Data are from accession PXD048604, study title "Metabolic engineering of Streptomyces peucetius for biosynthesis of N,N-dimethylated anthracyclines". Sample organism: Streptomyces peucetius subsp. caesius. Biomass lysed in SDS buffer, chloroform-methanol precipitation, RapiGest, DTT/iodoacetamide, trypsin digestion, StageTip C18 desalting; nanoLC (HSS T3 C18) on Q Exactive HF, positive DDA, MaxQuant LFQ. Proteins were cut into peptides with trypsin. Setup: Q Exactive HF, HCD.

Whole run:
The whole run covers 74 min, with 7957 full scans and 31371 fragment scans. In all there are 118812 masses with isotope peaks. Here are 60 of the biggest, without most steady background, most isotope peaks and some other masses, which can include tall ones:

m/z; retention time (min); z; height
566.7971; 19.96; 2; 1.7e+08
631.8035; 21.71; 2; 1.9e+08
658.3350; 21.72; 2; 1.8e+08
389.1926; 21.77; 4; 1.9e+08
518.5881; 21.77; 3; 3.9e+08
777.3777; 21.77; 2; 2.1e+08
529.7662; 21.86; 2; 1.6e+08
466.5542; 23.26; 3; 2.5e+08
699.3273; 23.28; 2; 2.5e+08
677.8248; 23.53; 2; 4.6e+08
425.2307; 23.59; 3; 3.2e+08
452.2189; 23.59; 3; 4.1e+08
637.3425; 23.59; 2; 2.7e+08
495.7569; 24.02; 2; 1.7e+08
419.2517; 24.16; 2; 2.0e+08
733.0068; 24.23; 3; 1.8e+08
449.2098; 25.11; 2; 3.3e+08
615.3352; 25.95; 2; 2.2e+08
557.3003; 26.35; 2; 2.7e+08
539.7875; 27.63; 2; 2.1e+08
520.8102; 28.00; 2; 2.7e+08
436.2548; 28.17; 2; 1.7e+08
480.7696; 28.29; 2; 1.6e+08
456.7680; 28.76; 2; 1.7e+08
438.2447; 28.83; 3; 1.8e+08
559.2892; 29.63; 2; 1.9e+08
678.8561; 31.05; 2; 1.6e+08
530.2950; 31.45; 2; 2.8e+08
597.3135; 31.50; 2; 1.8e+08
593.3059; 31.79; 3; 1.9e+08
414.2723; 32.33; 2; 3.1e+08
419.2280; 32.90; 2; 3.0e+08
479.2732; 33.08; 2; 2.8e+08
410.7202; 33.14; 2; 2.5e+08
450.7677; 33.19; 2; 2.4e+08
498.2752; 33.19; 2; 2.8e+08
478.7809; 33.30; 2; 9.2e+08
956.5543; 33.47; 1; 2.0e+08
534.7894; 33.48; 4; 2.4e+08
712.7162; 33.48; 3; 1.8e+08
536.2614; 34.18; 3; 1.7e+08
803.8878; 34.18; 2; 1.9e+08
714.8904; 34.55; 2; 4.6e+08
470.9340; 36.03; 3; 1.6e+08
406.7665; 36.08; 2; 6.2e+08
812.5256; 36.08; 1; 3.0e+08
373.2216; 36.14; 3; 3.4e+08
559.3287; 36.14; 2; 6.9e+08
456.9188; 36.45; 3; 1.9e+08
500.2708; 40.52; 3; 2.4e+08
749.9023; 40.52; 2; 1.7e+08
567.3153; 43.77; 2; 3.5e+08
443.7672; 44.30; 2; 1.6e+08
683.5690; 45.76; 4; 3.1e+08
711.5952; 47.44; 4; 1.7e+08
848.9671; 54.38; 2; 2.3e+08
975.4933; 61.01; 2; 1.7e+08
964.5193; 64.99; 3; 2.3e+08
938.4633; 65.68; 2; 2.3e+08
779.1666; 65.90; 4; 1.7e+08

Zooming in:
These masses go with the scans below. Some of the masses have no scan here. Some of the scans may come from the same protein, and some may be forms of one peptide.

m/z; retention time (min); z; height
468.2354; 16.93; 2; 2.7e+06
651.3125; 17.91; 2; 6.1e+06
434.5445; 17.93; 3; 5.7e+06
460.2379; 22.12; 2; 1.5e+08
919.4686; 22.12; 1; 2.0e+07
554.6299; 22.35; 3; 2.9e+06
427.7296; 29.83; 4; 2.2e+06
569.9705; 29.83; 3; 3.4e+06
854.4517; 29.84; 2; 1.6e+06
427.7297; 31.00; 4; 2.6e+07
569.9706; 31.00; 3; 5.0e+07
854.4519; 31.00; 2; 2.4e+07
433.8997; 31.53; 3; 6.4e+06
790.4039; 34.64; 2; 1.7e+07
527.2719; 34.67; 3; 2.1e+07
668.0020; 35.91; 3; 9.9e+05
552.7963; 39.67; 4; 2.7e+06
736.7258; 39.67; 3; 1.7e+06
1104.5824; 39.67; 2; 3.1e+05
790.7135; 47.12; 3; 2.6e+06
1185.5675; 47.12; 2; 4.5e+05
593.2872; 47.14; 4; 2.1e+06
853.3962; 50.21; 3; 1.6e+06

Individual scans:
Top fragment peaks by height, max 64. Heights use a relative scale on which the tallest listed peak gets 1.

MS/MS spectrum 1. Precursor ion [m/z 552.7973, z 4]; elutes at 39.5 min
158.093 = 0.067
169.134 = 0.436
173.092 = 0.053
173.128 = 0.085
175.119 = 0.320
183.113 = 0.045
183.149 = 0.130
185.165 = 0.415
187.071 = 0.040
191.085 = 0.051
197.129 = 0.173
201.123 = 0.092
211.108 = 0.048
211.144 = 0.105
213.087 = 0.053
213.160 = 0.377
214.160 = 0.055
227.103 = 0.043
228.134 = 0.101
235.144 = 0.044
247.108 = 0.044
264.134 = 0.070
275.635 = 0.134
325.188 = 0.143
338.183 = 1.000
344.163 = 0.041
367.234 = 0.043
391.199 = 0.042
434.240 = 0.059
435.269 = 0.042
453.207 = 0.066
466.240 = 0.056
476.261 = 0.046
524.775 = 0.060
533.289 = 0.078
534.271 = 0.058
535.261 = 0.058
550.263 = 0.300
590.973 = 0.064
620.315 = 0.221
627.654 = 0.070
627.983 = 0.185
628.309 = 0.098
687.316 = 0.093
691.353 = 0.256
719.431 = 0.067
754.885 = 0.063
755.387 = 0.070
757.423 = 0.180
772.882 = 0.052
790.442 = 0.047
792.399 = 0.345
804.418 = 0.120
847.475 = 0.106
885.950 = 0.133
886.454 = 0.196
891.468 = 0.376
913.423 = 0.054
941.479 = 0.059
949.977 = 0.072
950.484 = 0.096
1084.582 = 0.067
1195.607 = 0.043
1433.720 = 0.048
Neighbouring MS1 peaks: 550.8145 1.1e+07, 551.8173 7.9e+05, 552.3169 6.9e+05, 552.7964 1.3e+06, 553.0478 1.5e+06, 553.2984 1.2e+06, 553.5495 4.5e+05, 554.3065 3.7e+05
Potential peptides: {"LPVQYVIRPQTPEHPDYR": "99%"}
Labelled peaks:
| m/z | ion |
|---|---|
| 175.119 | y1 |
| 338.183 | y2 |
| 453.207 | y3 |
| 550.263 | y4 |
| 275.635 | y4^2+ |
| 687.316 | y5 |
| 344.163 | y5^2+ |
| 913.423 | y7 |
| 754.885 | y12^2+ |
| 804.418 | y13^2+ |
| 885.950 | y14^2+ |
| 590.973 | y14^3+ |
| 949.977 | y15^2+ |
| 211.144 | b2 |
| 158.093 | y1-NH3 |
| 183.149 | a2 |
| 325.188 | internal-PVQ |
| 391.199 | internal-VQY |
| 755.387 | y12^2+ iso1 |
| 886.454 | y14^2+ iso1 |
| 950.484 | y15^2+ iso1 |

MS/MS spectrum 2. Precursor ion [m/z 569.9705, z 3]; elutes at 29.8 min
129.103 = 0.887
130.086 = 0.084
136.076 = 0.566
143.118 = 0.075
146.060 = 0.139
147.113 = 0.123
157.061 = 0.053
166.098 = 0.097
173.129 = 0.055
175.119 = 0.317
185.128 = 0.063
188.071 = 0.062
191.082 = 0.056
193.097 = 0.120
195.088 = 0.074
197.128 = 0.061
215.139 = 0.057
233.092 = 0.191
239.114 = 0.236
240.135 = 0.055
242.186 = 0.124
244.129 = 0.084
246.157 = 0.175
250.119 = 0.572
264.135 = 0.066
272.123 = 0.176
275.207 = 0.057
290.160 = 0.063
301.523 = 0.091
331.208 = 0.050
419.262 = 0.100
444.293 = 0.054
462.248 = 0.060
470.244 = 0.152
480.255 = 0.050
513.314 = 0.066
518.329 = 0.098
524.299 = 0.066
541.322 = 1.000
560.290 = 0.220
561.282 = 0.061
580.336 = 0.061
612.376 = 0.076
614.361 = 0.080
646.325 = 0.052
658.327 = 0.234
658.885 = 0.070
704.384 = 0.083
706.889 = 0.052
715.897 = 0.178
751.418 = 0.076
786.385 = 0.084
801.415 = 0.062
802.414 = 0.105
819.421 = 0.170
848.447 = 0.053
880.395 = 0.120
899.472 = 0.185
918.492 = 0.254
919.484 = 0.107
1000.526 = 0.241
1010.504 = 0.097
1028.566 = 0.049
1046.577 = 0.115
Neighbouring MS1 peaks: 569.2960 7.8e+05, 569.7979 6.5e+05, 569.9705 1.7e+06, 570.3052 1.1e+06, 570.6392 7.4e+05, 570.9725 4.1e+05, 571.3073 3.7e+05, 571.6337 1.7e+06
Potential peptides: {"NYDGVLKVDGEVGSKK": "99%"}
Labelled peaks:
| m/z | ion |
|---|---|
| 147.113 | y1 |
| 275.207 | y2 |
| 419.262 | y4 |
| 518.329 | y5 |
| 704.384 | y7 |
| 819.421 | y8 |
| 918.492 | y9 |
| 1046.577 | y10 |
| 580.336 | y11^2+ |
| 715.897 | y14^2+ |
| 129.103 | y1-H2O |
| 130.086 | y1-NH3 |
| 801.415 | y8-H2O |
| 1028.566 | y10-H2O |
| 706.889 | y14-H2O^2+ |
| 250.119 | a2 |
| 244.129 | internal-VGS |
| 272.123 | internal-DGV |
| 136.076 | Y immonium |

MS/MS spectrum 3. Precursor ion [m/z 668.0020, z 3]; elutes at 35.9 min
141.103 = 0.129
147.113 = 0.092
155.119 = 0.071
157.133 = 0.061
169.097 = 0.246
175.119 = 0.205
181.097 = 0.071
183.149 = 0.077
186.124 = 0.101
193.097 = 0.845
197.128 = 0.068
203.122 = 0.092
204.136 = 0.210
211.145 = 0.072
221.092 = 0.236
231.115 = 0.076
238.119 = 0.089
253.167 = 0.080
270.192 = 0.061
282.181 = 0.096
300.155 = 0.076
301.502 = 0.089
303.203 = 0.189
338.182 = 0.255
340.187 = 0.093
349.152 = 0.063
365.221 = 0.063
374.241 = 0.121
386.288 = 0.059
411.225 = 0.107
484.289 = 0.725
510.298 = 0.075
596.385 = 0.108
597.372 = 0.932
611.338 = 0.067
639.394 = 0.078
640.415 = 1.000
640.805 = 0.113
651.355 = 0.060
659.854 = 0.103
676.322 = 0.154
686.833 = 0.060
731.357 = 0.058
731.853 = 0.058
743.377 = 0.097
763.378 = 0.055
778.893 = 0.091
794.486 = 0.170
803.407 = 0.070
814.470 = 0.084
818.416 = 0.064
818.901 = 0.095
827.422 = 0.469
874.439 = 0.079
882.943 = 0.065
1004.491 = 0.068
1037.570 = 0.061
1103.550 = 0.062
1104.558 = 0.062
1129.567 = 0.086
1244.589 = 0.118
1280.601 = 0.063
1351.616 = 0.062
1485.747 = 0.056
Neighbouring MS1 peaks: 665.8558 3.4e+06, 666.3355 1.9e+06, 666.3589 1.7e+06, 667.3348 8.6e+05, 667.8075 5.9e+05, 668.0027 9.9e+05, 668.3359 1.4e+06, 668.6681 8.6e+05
Potential peptides: {"GYQPALQDEADRFHAVGK": "99%"}
Labelled peaks:
| m/z | ion |
|---|---|
| 147.113 | y1 |
| 204.136 | y2 |
| 303.203 | y3 |
| 374.241 | y4 |
| 814.470 | y7 |
| 1129.567 | y10 |
| 1244.589 | y11 |
| 686.833 | y12^2+ |
| 1485.747 | y13 |
| 743.377 | y13^2+ |
| 778.893 | y14^2+ |
| 827.422 | y15^2+ |
| 221.092 | b2 |
| 349.152 | b3 |
| 186.124 | y2-H2O |
| 818.416 | y15-H2O^2+ |
| 818.901 | y15-NH3^2+ |
| 882.943 | y16-NH3^2+ |
| 193.097 | a2 |
| 282.181 | internal-PAL |

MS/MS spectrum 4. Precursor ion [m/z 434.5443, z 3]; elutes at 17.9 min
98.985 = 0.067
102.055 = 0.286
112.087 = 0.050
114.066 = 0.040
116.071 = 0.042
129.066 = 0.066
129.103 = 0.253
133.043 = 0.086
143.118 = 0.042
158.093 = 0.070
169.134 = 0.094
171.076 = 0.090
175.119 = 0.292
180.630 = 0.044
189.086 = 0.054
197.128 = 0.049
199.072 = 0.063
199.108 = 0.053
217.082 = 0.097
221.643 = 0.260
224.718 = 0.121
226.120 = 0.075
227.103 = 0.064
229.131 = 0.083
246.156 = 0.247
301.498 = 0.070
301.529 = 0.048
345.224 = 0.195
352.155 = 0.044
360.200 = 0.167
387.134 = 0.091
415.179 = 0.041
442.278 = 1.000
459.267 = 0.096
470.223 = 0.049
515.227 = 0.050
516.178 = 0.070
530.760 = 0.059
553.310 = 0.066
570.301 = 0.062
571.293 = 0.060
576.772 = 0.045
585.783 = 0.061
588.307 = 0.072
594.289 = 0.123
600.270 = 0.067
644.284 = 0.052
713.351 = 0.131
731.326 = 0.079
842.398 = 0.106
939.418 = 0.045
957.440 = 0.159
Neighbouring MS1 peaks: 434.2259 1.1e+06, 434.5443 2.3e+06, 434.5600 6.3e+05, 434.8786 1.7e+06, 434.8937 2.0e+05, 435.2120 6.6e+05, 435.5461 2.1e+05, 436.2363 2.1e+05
Potential peptides: {"TDKPEC(+57.02)EPVAR": "99%"}
Labelled peaks:
| m/z | ion |
|---|---|
| 175.119 | y1 |
| 246.156 | y2 |
| 345.224 | y3 |
| 442.278 | y4 |
| 221.643 | y4^2+ |
| 957.440 | y8 |
| 217.082 | b2 |
| 158.093 | y1-NH3 |
| 229.131 | y2-NH3 |
| 553.310 | y5-H2O |
| 470.223 | y8-H2O^2+ |
| 199.072 | b2-H2O |
| 189.086 | a2 |
| 169.134 | internal-PV-CO |
| 197.128 | internal-PV |
| 199.108 | internal-PE-CO |
| 227.103 | internal-PE |
| 387.134 | internal-PEC(+57.02) |
| 515.227 | internal-KPEC(+57.02) |
| 516.178 | internal-PEC(+57.02)E |
| 102.055 | E immonium |
| 112.087 | R-NH3 immonium |
| 133.043 | C(cam) immonium |

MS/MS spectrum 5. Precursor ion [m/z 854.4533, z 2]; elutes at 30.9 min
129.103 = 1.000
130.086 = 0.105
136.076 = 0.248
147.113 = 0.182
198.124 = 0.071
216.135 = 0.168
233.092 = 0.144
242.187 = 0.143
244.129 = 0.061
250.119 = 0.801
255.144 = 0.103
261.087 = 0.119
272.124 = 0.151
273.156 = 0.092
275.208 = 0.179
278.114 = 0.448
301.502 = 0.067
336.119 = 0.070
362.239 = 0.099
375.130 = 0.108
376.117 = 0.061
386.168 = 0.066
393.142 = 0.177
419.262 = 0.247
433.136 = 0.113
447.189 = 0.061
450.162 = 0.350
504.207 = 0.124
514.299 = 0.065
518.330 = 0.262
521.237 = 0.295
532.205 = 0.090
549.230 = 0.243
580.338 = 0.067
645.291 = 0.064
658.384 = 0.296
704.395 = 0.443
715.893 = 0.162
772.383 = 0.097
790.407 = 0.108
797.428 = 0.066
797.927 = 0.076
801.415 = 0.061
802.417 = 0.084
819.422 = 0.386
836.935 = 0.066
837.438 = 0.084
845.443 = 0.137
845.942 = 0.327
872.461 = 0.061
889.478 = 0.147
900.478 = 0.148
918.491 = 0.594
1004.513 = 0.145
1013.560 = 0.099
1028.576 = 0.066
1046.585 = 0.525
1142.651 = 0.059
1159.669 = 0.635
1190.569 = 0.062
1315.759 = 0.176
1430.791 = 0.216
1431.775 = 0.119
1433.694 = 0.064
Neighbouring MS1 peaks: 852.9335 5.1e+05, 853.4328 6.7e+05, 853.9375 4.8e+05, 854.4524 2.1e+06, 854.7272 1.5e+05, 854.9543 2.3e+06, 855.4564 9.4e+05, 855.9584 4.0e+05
The same neutral mass as scan 2, in a different charge state. The peaks in common include that scan's y4, y5, y7, y8, y9, y10, y11^2+ and y14^2+.
Potential peptides: {"NYDGVLKVDGEVGSKK": "99%"}
Labelled peaks:
| m/z | ion |
|---|---|
| 147.113 | y1 |
| 275.208 | y2 |
| 362.239 | y3 |
| 419.262 | y4 |
| 518.330 | y5 |
| 704.395 | y7 |
| 819.422 | y8 |
| 918.491 | y9 |
| 1046.585 | y10 |
| 1159.669 | y11 |
| 580.338 | y11^2+ |
| 1315.759 | y13 |
| 658.384 | y13^2+ |
| 1430.791 | y14 |
| 715.893 | y14^2+ |
| 797.428 | y15^2+ |
| 278.114 | b2 |
| 393.142 | b3 |
| 450.162 | b4 |
| 549.230 | b5 |
| 790.407 | b7 |
| 889.478 | b8 |
| 1004.513 | b9 |
| 1190.569 | b11 |
| 1433.694 | b14 |
| 129.103 | y1-H2O |
| 130.086 | y1-NH3 |
| 801.415 | y8-H2O |
| 900.478 | y9-H2O |
| 1028.576 | y10-H2O |
| 1142.651 | y11-NH3 |
| 261.087 | b2-NH3 |
| 375.130 | b3-H2O |
| 376.117 | b3-NH3 |
| 433.136 | b4-NH3 |
| 532.205 | b5-NH3 |
| 645.291 | b6-NH3 |
| 250.119 | a2 |
| 521.237 | a5 |
| 845.443 | parent-H2O^2+ |
| 845.942 | parent-NH3^2+ |
| 198.124 | internal-SK-H2O |
| 216.135 | internal-SK |
| 242.187 | internal-LK |
| 244.129 | internal-VGS |
| 255.144 | internal-GSK-H2O |
| 272.124 | internal-DGV |
| 273.156 | internal-GSK |
| 336.119 | internal-YDG |
| 136.076 | Y immonium |
| 797.927 | y15^2+ iso1 |

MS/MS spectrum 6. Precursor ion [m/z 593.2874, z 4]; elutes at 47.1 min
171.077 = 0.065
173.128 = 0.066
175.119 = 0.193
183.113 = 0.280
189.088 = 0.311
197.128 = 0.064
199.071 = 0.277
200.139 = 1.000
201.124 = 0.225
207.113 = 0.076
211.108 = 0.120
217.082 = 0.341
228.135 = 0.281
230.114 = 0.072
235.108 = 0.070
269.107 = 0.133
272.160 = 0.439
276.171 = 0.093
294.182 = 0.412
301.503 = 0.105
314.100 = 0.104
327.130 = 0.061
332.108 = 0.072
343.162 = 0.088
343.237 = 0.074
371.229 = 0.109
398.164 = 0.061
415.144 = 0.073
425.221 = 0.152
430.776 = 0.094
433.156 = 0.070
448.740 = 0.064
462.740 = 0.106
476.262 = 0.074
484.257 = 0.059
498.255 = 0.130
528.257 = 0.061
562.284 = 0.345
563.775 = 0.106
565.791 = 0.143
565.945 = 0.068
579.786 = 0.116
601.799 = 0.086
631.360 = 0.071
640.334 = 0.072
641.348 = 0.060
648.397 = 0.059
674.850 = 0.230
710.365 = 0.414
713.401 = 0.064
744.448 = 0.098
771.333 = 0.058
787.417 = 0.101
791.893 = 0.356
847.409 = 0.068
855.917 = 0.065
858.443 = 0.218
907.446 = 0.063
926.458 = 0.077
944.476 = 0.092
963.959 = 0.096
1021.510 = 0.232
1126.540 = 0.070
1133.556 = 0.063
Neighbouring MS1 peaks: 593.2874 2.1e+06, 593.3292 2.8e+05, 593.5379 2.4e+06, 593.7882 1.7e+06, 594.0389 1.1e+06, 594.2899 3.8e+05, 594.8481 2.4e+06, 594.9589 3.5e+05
Potential peptides: {"NLDTDTQYAFTRPVADHMFK": "99%"}
Labelled peaks:
| m/z | ion |
|---|---|
| 294.182 | y2 |
| 425.221 | y3 |
| 562.284 | y4 |
| 847.409 | y7 |
| 944.476 | y8 |
| 674.850 | y11^2+ |
| 710.365 | y12^2+ |
| 791.893 | y13^2+ |
| 528.257 | y13^3+ |
| 855.917 | y14^2+ |
| 963.959 | y16^2+ |
| 228.135 | b2 |
| 343.162 | b3 |
| 276.171 | y2-H2O |
| 926.458 | y8-H2O |
| 211.108 | b2-NH3 |
| 200.139 | a2 |
| 189.088 | internal-DT-CO |
| 197.128 | internal-PV |
| 199.071 | internal-DT-H2O |
| 207.113 | internal-YA-CO |
| 217.082 | internal-DT |
| 230.114 | internal-TQ |
| 235.108 | internal-YA |
| 269.107 | internal-HM |
| 314.100 | internal-DTD-H2O |
| 332.108 | internal-DTD |
| 433.156 | internal-DTDT |
| 476.262 | internal-AFTR |

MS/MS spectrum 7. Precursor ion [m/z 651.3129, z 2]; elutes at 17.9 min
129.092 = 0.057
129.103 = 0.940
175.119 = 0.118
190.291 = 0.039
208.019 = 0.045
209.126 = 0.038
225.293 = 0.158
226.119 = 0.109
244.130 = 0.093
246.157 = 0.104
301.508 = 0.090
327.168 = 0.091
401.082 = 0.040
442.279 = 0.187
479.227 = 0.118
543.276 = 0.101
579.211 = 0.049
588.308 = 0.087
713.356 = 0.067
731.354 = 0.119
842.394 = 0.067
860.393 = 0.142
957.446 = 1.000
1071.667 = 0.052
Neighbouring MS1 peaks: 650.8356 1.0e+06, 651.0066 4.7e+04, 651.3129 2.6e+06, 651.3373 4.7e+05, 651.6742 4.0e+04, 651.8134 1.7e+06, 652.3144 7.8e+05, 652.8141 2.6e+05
Same neutral mass as scan 4, at another charge and at about the same time. The peaks in common include scan 4's y1, y2, y4 and y8.
Potential peptides: {"TDKPEC(+57.02)EPVAR": "99%"}
Labelled peaks:
| m/z | ion |
|---|---|
| 175.119 | y1 |
| 246.157 | y2 |
| 442.279 | y4 |
| 731.354 | y6 |
| 860.393 | y7 |
| 957.446 | y8 |
| 479.227 | y8^2+ |
| 543.276 | y9^2+ |
| 842.394 | y7-H2O |
| 327.168 | b3-H2O |
| 244.130 | internal-DK |

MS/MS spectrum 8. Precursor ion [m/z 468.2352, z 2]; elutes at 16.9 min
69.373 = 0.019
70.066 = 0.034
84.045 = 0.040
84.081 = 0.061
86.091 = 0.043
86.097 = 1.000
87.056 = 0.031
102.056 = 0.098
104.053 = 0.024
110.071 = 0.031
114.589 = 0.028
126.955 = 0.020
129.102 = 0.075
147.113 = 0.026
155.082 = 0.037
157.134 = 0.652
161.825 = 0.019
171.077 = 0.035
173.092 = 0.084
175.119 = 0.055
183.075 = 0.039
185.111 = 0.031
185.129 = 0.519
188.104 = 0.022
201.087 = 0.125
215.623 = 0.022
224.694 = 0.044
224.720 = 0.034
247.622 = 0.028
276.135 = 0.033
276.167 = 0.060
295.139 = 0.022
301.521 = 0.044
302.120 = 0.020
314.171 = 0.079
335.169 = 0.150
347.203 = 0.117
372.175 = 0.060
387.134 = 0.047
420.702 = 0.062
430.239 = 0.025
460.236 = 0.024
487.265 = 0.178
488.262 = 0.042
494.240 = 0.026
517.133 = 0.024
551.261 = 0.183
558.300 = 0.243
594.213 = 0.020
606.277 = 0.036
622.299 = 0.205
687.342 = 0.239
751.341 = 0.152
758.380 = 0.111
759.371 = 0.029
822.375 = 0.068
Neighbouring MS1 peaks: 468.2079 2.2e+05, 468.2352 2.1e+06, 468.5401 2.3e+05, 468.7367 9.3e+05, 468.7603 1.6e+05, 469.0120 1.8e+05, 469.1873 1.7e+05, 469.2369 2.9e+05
Potential peptides: {"LAEAGM(+15.99)ATR": "99%"}
Labelled peaks:
| m/z | ion |
|---|---|
| 175.119 | y1 |
| 276.167 | y2 |
| 347.203 | y3 |
| 494.240 | y4 |
| 247.622 | y4^2+ |
| 551.261 | y5 |
| 276.135 | y5^2+ |
| 622.299 | y6 |
| 751.341 | y7 |
| 822.375 | y8 |
| 185.129 | b2 |
| 314.171 | b3 |
| 430.239 | y4-CH4SO |
| 215.623 | y4-CH4SO^2+ |
| 487.265 | y5-CH4SO |
| 558.300 | y6-CH4SO |
| 687.342 | y7-CH4SO |
| 758.380 | y8-CH4SO |
| 157.134 | a2 |
| 155.082 | internal-AT-H2O |
| 173.092 | internal-AT |
| 183.075 | internal-AE-H2O |
| 201.087 | internal-AE |
| 84.045 | E-H2O immonium |
| 86.097 | L/I immonium |
| 102.056 | E immonium |
| 104.053 | M immonium |

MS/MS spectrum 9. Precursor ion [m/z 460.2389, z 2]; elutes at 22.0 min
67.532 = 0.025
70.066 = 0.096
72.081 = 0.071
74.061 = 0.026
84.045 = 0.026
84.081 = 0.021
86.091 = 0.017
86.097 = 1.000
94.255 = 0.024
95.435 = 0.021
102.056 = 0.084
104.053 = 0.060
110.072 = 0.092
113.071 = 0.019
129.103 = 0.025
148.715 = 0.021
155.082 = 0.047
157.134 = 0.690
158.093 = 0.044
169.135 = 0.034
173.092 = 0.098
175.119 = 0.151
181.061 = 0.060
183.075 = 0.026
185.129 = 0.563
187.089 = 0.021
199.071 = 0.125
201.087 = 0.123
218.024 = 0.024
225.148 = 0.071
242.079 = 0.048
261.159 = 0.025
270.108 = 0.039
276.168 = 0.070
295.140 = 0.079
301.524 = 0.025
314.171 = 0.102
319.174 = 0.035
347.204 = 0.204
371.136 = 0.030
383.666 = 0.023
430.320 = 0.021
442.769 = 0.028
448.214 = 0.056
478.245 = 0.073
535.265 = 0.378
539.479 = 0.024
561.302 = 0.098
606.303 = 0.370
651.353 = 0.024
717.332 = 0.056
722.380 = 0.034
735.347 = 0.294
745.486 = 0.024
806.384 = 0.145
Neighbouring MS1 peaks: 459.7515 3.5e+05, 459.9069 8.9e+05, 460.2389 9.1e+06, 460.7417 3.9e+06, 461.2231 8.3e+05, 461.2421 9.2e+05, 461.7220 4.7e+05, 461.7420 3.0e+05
Against scan 8, this peptide measures about 15.99 Da lighter. The peaks in common include scan 8's b2, b3, y1, y2 and y3. Shifted by that mass: that scan's y4 to 478.245, y5 to 535.265, y6 to 606.303, y7 to 735.347, y8 to 806.384.
Potential peptides: {"LAEAGMATR": "99%"}
Labelled peaks:
| m/z | ion |
|---|---|
| 175.119 | y1 |
| 276.168 | y2 |
| 347.204 | y3 |
| 478.245 | y4 |
| 535.265 | y5 |
| 606.303 | y6 |
| 735.347 | y7 |
| 806.384 | y8 |
| 185.129 | b2 |
| 314.171 | b3 |
| 158.093 | y1-NH3 |
| 295.140 | y6-NH3^2+ |
| 717.332 | y7-H2O |
| 157.134 | a2 |
| 155.082 | internal-AT-H2O |
| 173.092 | internal-AT |
| 183.075 | internal-AE-H2O |
| 201.087 | internal-AE |
| 74.061 | T immonium |
| 84.045 | E-H2O immonium |
| 86.097 | L/I immonium |
| 102.056 | E immonium |
| 104.053 | M immonium |

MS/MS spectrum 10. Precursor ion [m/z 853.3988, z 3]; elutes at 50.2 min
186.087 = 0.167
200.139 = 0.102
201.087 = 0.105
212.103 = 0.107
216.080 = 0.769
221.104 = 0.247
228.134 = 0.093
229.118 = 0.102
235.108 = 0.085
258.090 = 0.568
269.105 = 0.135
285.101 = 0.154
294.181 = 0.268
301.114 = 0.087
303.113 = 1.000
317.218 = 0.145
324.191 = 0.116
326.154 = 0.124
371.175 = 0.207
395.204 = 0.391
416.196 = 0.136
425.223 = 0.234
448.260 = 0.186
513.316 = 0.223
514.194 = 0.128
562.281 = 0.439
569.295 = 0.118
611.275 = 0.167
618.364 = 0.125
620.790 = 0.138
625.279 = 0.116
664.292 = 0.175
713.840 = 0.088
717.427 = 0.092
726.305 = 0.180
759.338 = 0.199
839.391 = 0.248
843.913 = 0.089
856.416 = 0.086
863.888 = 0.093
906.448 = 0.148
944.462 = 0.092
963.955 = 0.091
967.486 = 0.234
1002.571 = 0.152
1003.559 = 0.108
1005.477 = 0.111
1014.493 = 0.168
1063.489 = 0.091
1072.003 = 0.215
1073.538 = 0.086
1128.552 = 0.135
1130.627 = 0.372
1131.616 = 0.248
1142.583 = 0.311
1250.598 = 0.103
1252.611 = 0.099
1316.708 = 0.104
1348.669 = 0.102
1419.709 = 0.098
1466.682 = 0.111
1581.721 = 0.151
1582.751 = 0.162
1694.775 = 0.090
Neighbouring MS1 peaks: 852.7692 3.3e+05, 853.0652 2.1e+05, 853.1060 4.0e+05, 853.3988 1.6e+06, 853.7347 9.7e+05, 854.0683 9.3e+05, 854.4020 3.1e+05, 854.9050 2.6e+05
Compared with scan 6, the neutral mass is about 188.05 Da heavier. Shared peaks include scan 6's y2, y3, y4, y8 and y16^2+. Shifted by that mass: scan 6's b2 to 416.196 (b3 here).
Potential peptides: {"(+57.02)-MNLDTDTQYAFTRPVADHMFK": "65%", "M(+57.02)NLDTDTQYAFTRPVADHMFK": "10%"}
Labelled peaks for the leading candidate:
| m/z | ion |
|---|---|
| 294.181 | y2 |
| 425.223 | y3 |
| 562.281 | y4 |
| 944.462 | y8 |
| 1348.669 | y11 |
| 1419.709 | y12 |
| 906.448 | y15^2+ |
| 963.955 | y16^2+ |
| 1014.493 | y17^2+ |
| 1072.003 | y18^2+ |
| 1128.552 | y19^2+ |
| 303.113 | b2 |
| 416.196 | b3 |
| 1005.477 | y17-H2O^2+ |
| 1063.489 | y18-NH3^2+ |
| 285.101 | b2-H2O |
| 514.194 | b4-NH3 |
| 1694.775 | b14-NH3 |

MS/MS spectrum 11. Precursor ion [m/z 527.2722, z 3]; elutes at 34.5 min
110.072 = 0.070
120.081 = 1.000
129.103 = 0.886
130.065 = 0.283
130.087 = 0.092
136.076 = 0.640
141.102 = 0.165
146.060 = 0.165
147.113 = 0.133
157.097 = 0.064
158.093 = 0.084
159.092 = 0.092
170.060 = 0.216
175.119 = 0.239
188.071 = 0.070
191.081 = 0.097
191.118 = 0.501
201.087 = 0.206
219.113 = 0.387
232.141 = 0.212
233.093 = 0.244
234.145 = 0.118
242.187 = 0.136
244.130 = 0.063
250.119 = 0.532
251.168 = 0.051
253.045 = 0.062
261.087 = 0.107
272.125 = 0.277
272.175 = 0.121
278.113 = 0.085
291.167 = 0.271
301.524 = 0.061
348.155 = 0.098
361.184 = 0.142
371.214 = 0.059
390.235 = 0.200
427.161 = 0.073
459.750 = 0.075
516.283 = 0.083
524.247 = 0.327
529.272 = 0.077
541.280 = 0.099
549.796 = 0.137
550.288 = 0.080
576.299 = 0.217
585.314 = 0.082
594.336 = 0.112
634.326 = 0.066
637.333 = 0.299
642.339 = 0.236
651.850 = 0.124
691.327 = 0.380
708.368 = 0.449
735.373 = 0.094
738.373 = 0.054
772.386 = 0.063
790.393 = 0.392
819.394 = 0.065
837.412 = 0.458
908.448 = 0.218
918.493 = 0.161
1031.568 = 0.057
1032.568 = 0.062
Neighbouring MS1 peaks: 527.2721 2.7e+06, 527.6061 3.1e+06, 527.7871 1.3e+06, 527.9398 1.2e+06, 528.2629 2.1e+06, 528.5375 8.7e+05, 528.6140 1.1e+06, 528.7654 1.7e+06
Relative to scan 2, this peptide measures about 128.09 Da lighter. Recurring here: that scan's y1. Moved by the same mass: that scan's y4 to 291.167 (y3 here), y5 to 390.235 (y4 here), y7 to 576.299 (y6 here), y8 to 691.327 (y7 here), y9 to 790.393 (y8 here).
Potential peptides: {"NYDGVLKVDGEVGSK": "99%"}
Labelled peaks:
| m/z | ion |
|---|---|
| 147.113 | y1 |
| 234.145 | y2 |
| 291.167 | y3 |
| 390.235 | y4 |
| 576.299 | y6 |
| 691.327 | y7 |
| 790.393 | y8 |
| 918.493 | y9 |
| 459.750 | y9^2+ |
| 1031.568 | y10 |
| 594.336 | y12^2+ |
| 651.850 | y13^2+ |
| 278.113 | b2 |
| 129.103 | y1-H2O |
| 130.087 | y1-NH3 |
| 261.087 | b2-NH3 |
| 250.119 | a2 |
| 244.130 | internal-VGS |
| 272.125 | internal-DGV |
| 136.076 | Y immonium |
| 1032.568 | y10 iso1 |

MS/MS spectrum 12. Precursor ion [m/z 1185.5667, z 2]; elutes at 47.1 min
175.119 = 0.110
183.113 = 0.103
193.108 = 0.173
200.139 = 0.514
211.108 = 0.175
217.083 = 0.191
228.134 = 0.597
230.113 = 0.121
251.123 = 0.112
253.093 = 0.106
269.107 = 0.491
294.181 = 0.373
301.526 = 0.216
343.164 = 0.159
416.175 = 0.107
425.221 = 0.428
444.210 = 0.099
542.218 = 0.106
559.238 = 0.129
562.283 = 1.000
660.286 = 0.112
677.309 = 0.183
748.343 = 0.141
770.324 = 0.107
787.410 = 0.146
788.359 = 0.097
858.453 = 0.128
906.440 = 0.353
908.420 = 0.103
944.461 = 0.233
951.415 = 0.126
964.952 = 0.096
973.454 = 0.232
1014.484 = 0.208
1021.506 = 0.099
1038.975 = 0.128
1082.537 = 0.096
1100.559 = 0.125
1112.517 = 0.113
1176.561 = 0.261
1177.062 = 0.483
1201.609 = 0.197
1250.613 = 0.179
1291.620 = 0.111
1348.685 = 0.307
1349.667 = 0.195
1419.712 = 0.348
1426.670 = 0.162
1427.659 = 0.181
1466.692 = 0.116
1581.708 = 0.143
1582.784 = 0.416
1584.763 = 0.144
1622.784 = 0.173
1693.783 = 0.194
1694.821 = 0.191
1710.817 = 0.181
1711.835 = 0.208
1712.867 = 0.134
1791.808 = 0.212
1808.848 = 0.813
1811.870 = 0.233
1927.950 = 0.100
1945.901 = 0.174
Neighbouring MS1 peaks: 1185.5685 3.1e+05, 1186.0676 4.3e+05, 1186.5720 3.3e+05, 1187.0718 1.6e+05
The same neutral mass as scan 6, in a different charge state and at about the same time. Recurring here: that scan's b2, b3, y2, y3, y4 and y8.
Potential peptides: {"NLDTDTQYAFTRPVADHMFK": "99%"}
Labelled peaks:
| m/z | ion |
|---|---|
| 294.181 | y2 |
| 425.221 | y3 |
| 562.283 | y4 |
| 677.309 | y5 |
| 748.343 | y6 |
| 944.461 | y8 |
| 1100.559 | y9 |
| 1201.609 | y10 |
| 1348.685 | y11 |
| 1419.712 | y12 |
| 1582.784 | y13 |
| 1710.817 | y14 |
| 1811.870 | y15 |
| 906.440 | y15^2+ |
| 1014.484 | y17^2+ |
| 228.134 | b2 |
| 343.164 | b3 |
| 444.210 | b4 |
| 559.238 | b5 |
| 660.286 | b6 |
| 951.415 | b8 |
| 1426.670 | b12 |
| 1622.784 | b14 |
| 1808.848 | b16 |
| 1945.901 | b17 |
| 973.454 | b17^2+ |
| 1038.975 | b18^2+ |
| 1112.517 | b19^2+ |
| 1082.537 | y9-H2O |
| 1693.783 | y14-NH3 |
| 211.108 | b2-NH3 |
| 542.218 | b5-NH3 |
| 770.324 | b7-H2O |
| 1791.808 | b16-NH3 |
| 964.952 | b17-NH3^2+ |
| 200.139 | a2 |
| 1176.561 | parent-H2O^2+ |
| 1177.062 | parent-NH3^2+ |
| 217.083 | internal-DT |
| 230.113 | internal-TQ |
| 253.093 | internal-DH |
| 269.107 | internal-HM |
| 416.175 | internal-HMF |

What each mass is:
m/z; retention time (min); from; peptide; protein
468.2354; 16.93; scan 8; LAEAGM(+15.99)ATR; fbaA
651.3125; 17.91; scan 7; TDKPEC(+57.02)EPVAR; -
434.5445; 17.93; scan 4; TDKPEC(+57.02)EPVAR; -
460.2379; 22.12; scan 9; LAEAGMATR; fbaA
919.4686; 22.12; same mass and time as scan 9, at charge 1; LAEAGMATR; fbaA
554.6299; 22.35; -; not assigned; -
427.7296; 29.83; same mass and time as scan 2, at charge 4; NYDGVLKVDGEVGSKK; fbaA
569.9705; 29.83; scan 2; NYDGVLKVDGEVGSKK; fbaA
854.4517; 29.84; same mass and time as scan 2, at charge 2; NYDGVLKVDGEVGSKK; fbaA
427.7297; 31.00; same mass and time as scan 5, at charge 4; NYDGVLKVDGEVGSKK; fbaA
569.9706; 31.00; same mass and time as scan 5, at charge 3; NYDGVLKVDGEVGSKK; fbaA
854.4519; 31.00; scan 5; NYDGVLKVDGEVGSKK; fbaA
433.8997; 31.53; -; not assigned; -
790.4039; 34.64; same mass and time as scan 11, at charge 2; NYDGVLKVDGEVGSK; fbaA
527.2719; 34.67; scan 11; NYDGVLKVDGEVGSK; fbaA
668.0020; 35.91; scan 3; GYQPALQDEADRFHAVGK; -
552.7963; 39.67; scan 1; LPVQYVIRPQTPEHPDYR; -
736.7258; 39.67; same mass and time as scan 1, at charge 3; LPVQYVIRPQTPEHPDYR; -
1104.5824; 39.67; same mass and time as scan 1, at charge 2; LPVQYVIRPQTPEHPDYR; -
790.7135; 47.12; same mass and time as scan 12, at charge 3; NLDTDTQYAFTRPVADHMFK; fbaA
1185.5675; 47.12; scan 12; NLDTDTQYAFTRPVADHMFK; fbaA
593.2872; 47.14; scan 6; NLDTDTQYAFTRPVADHMFK; fbaA
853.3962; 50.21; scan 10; (+57.02)-MNLDTDTQYAFTRPVADHMFK (uncertain); fbaA, if the peptide is right

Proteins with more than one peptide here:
- Scans 2, 5, 6, 8, 9, 11 and 12: 4 peptides of Fructose-bisphosphate aldolase (fbaA, A0ABY6I8X1). These scans cover residues 271-306 and 316-324 of its 340 residues. Scan 10 may belong here too.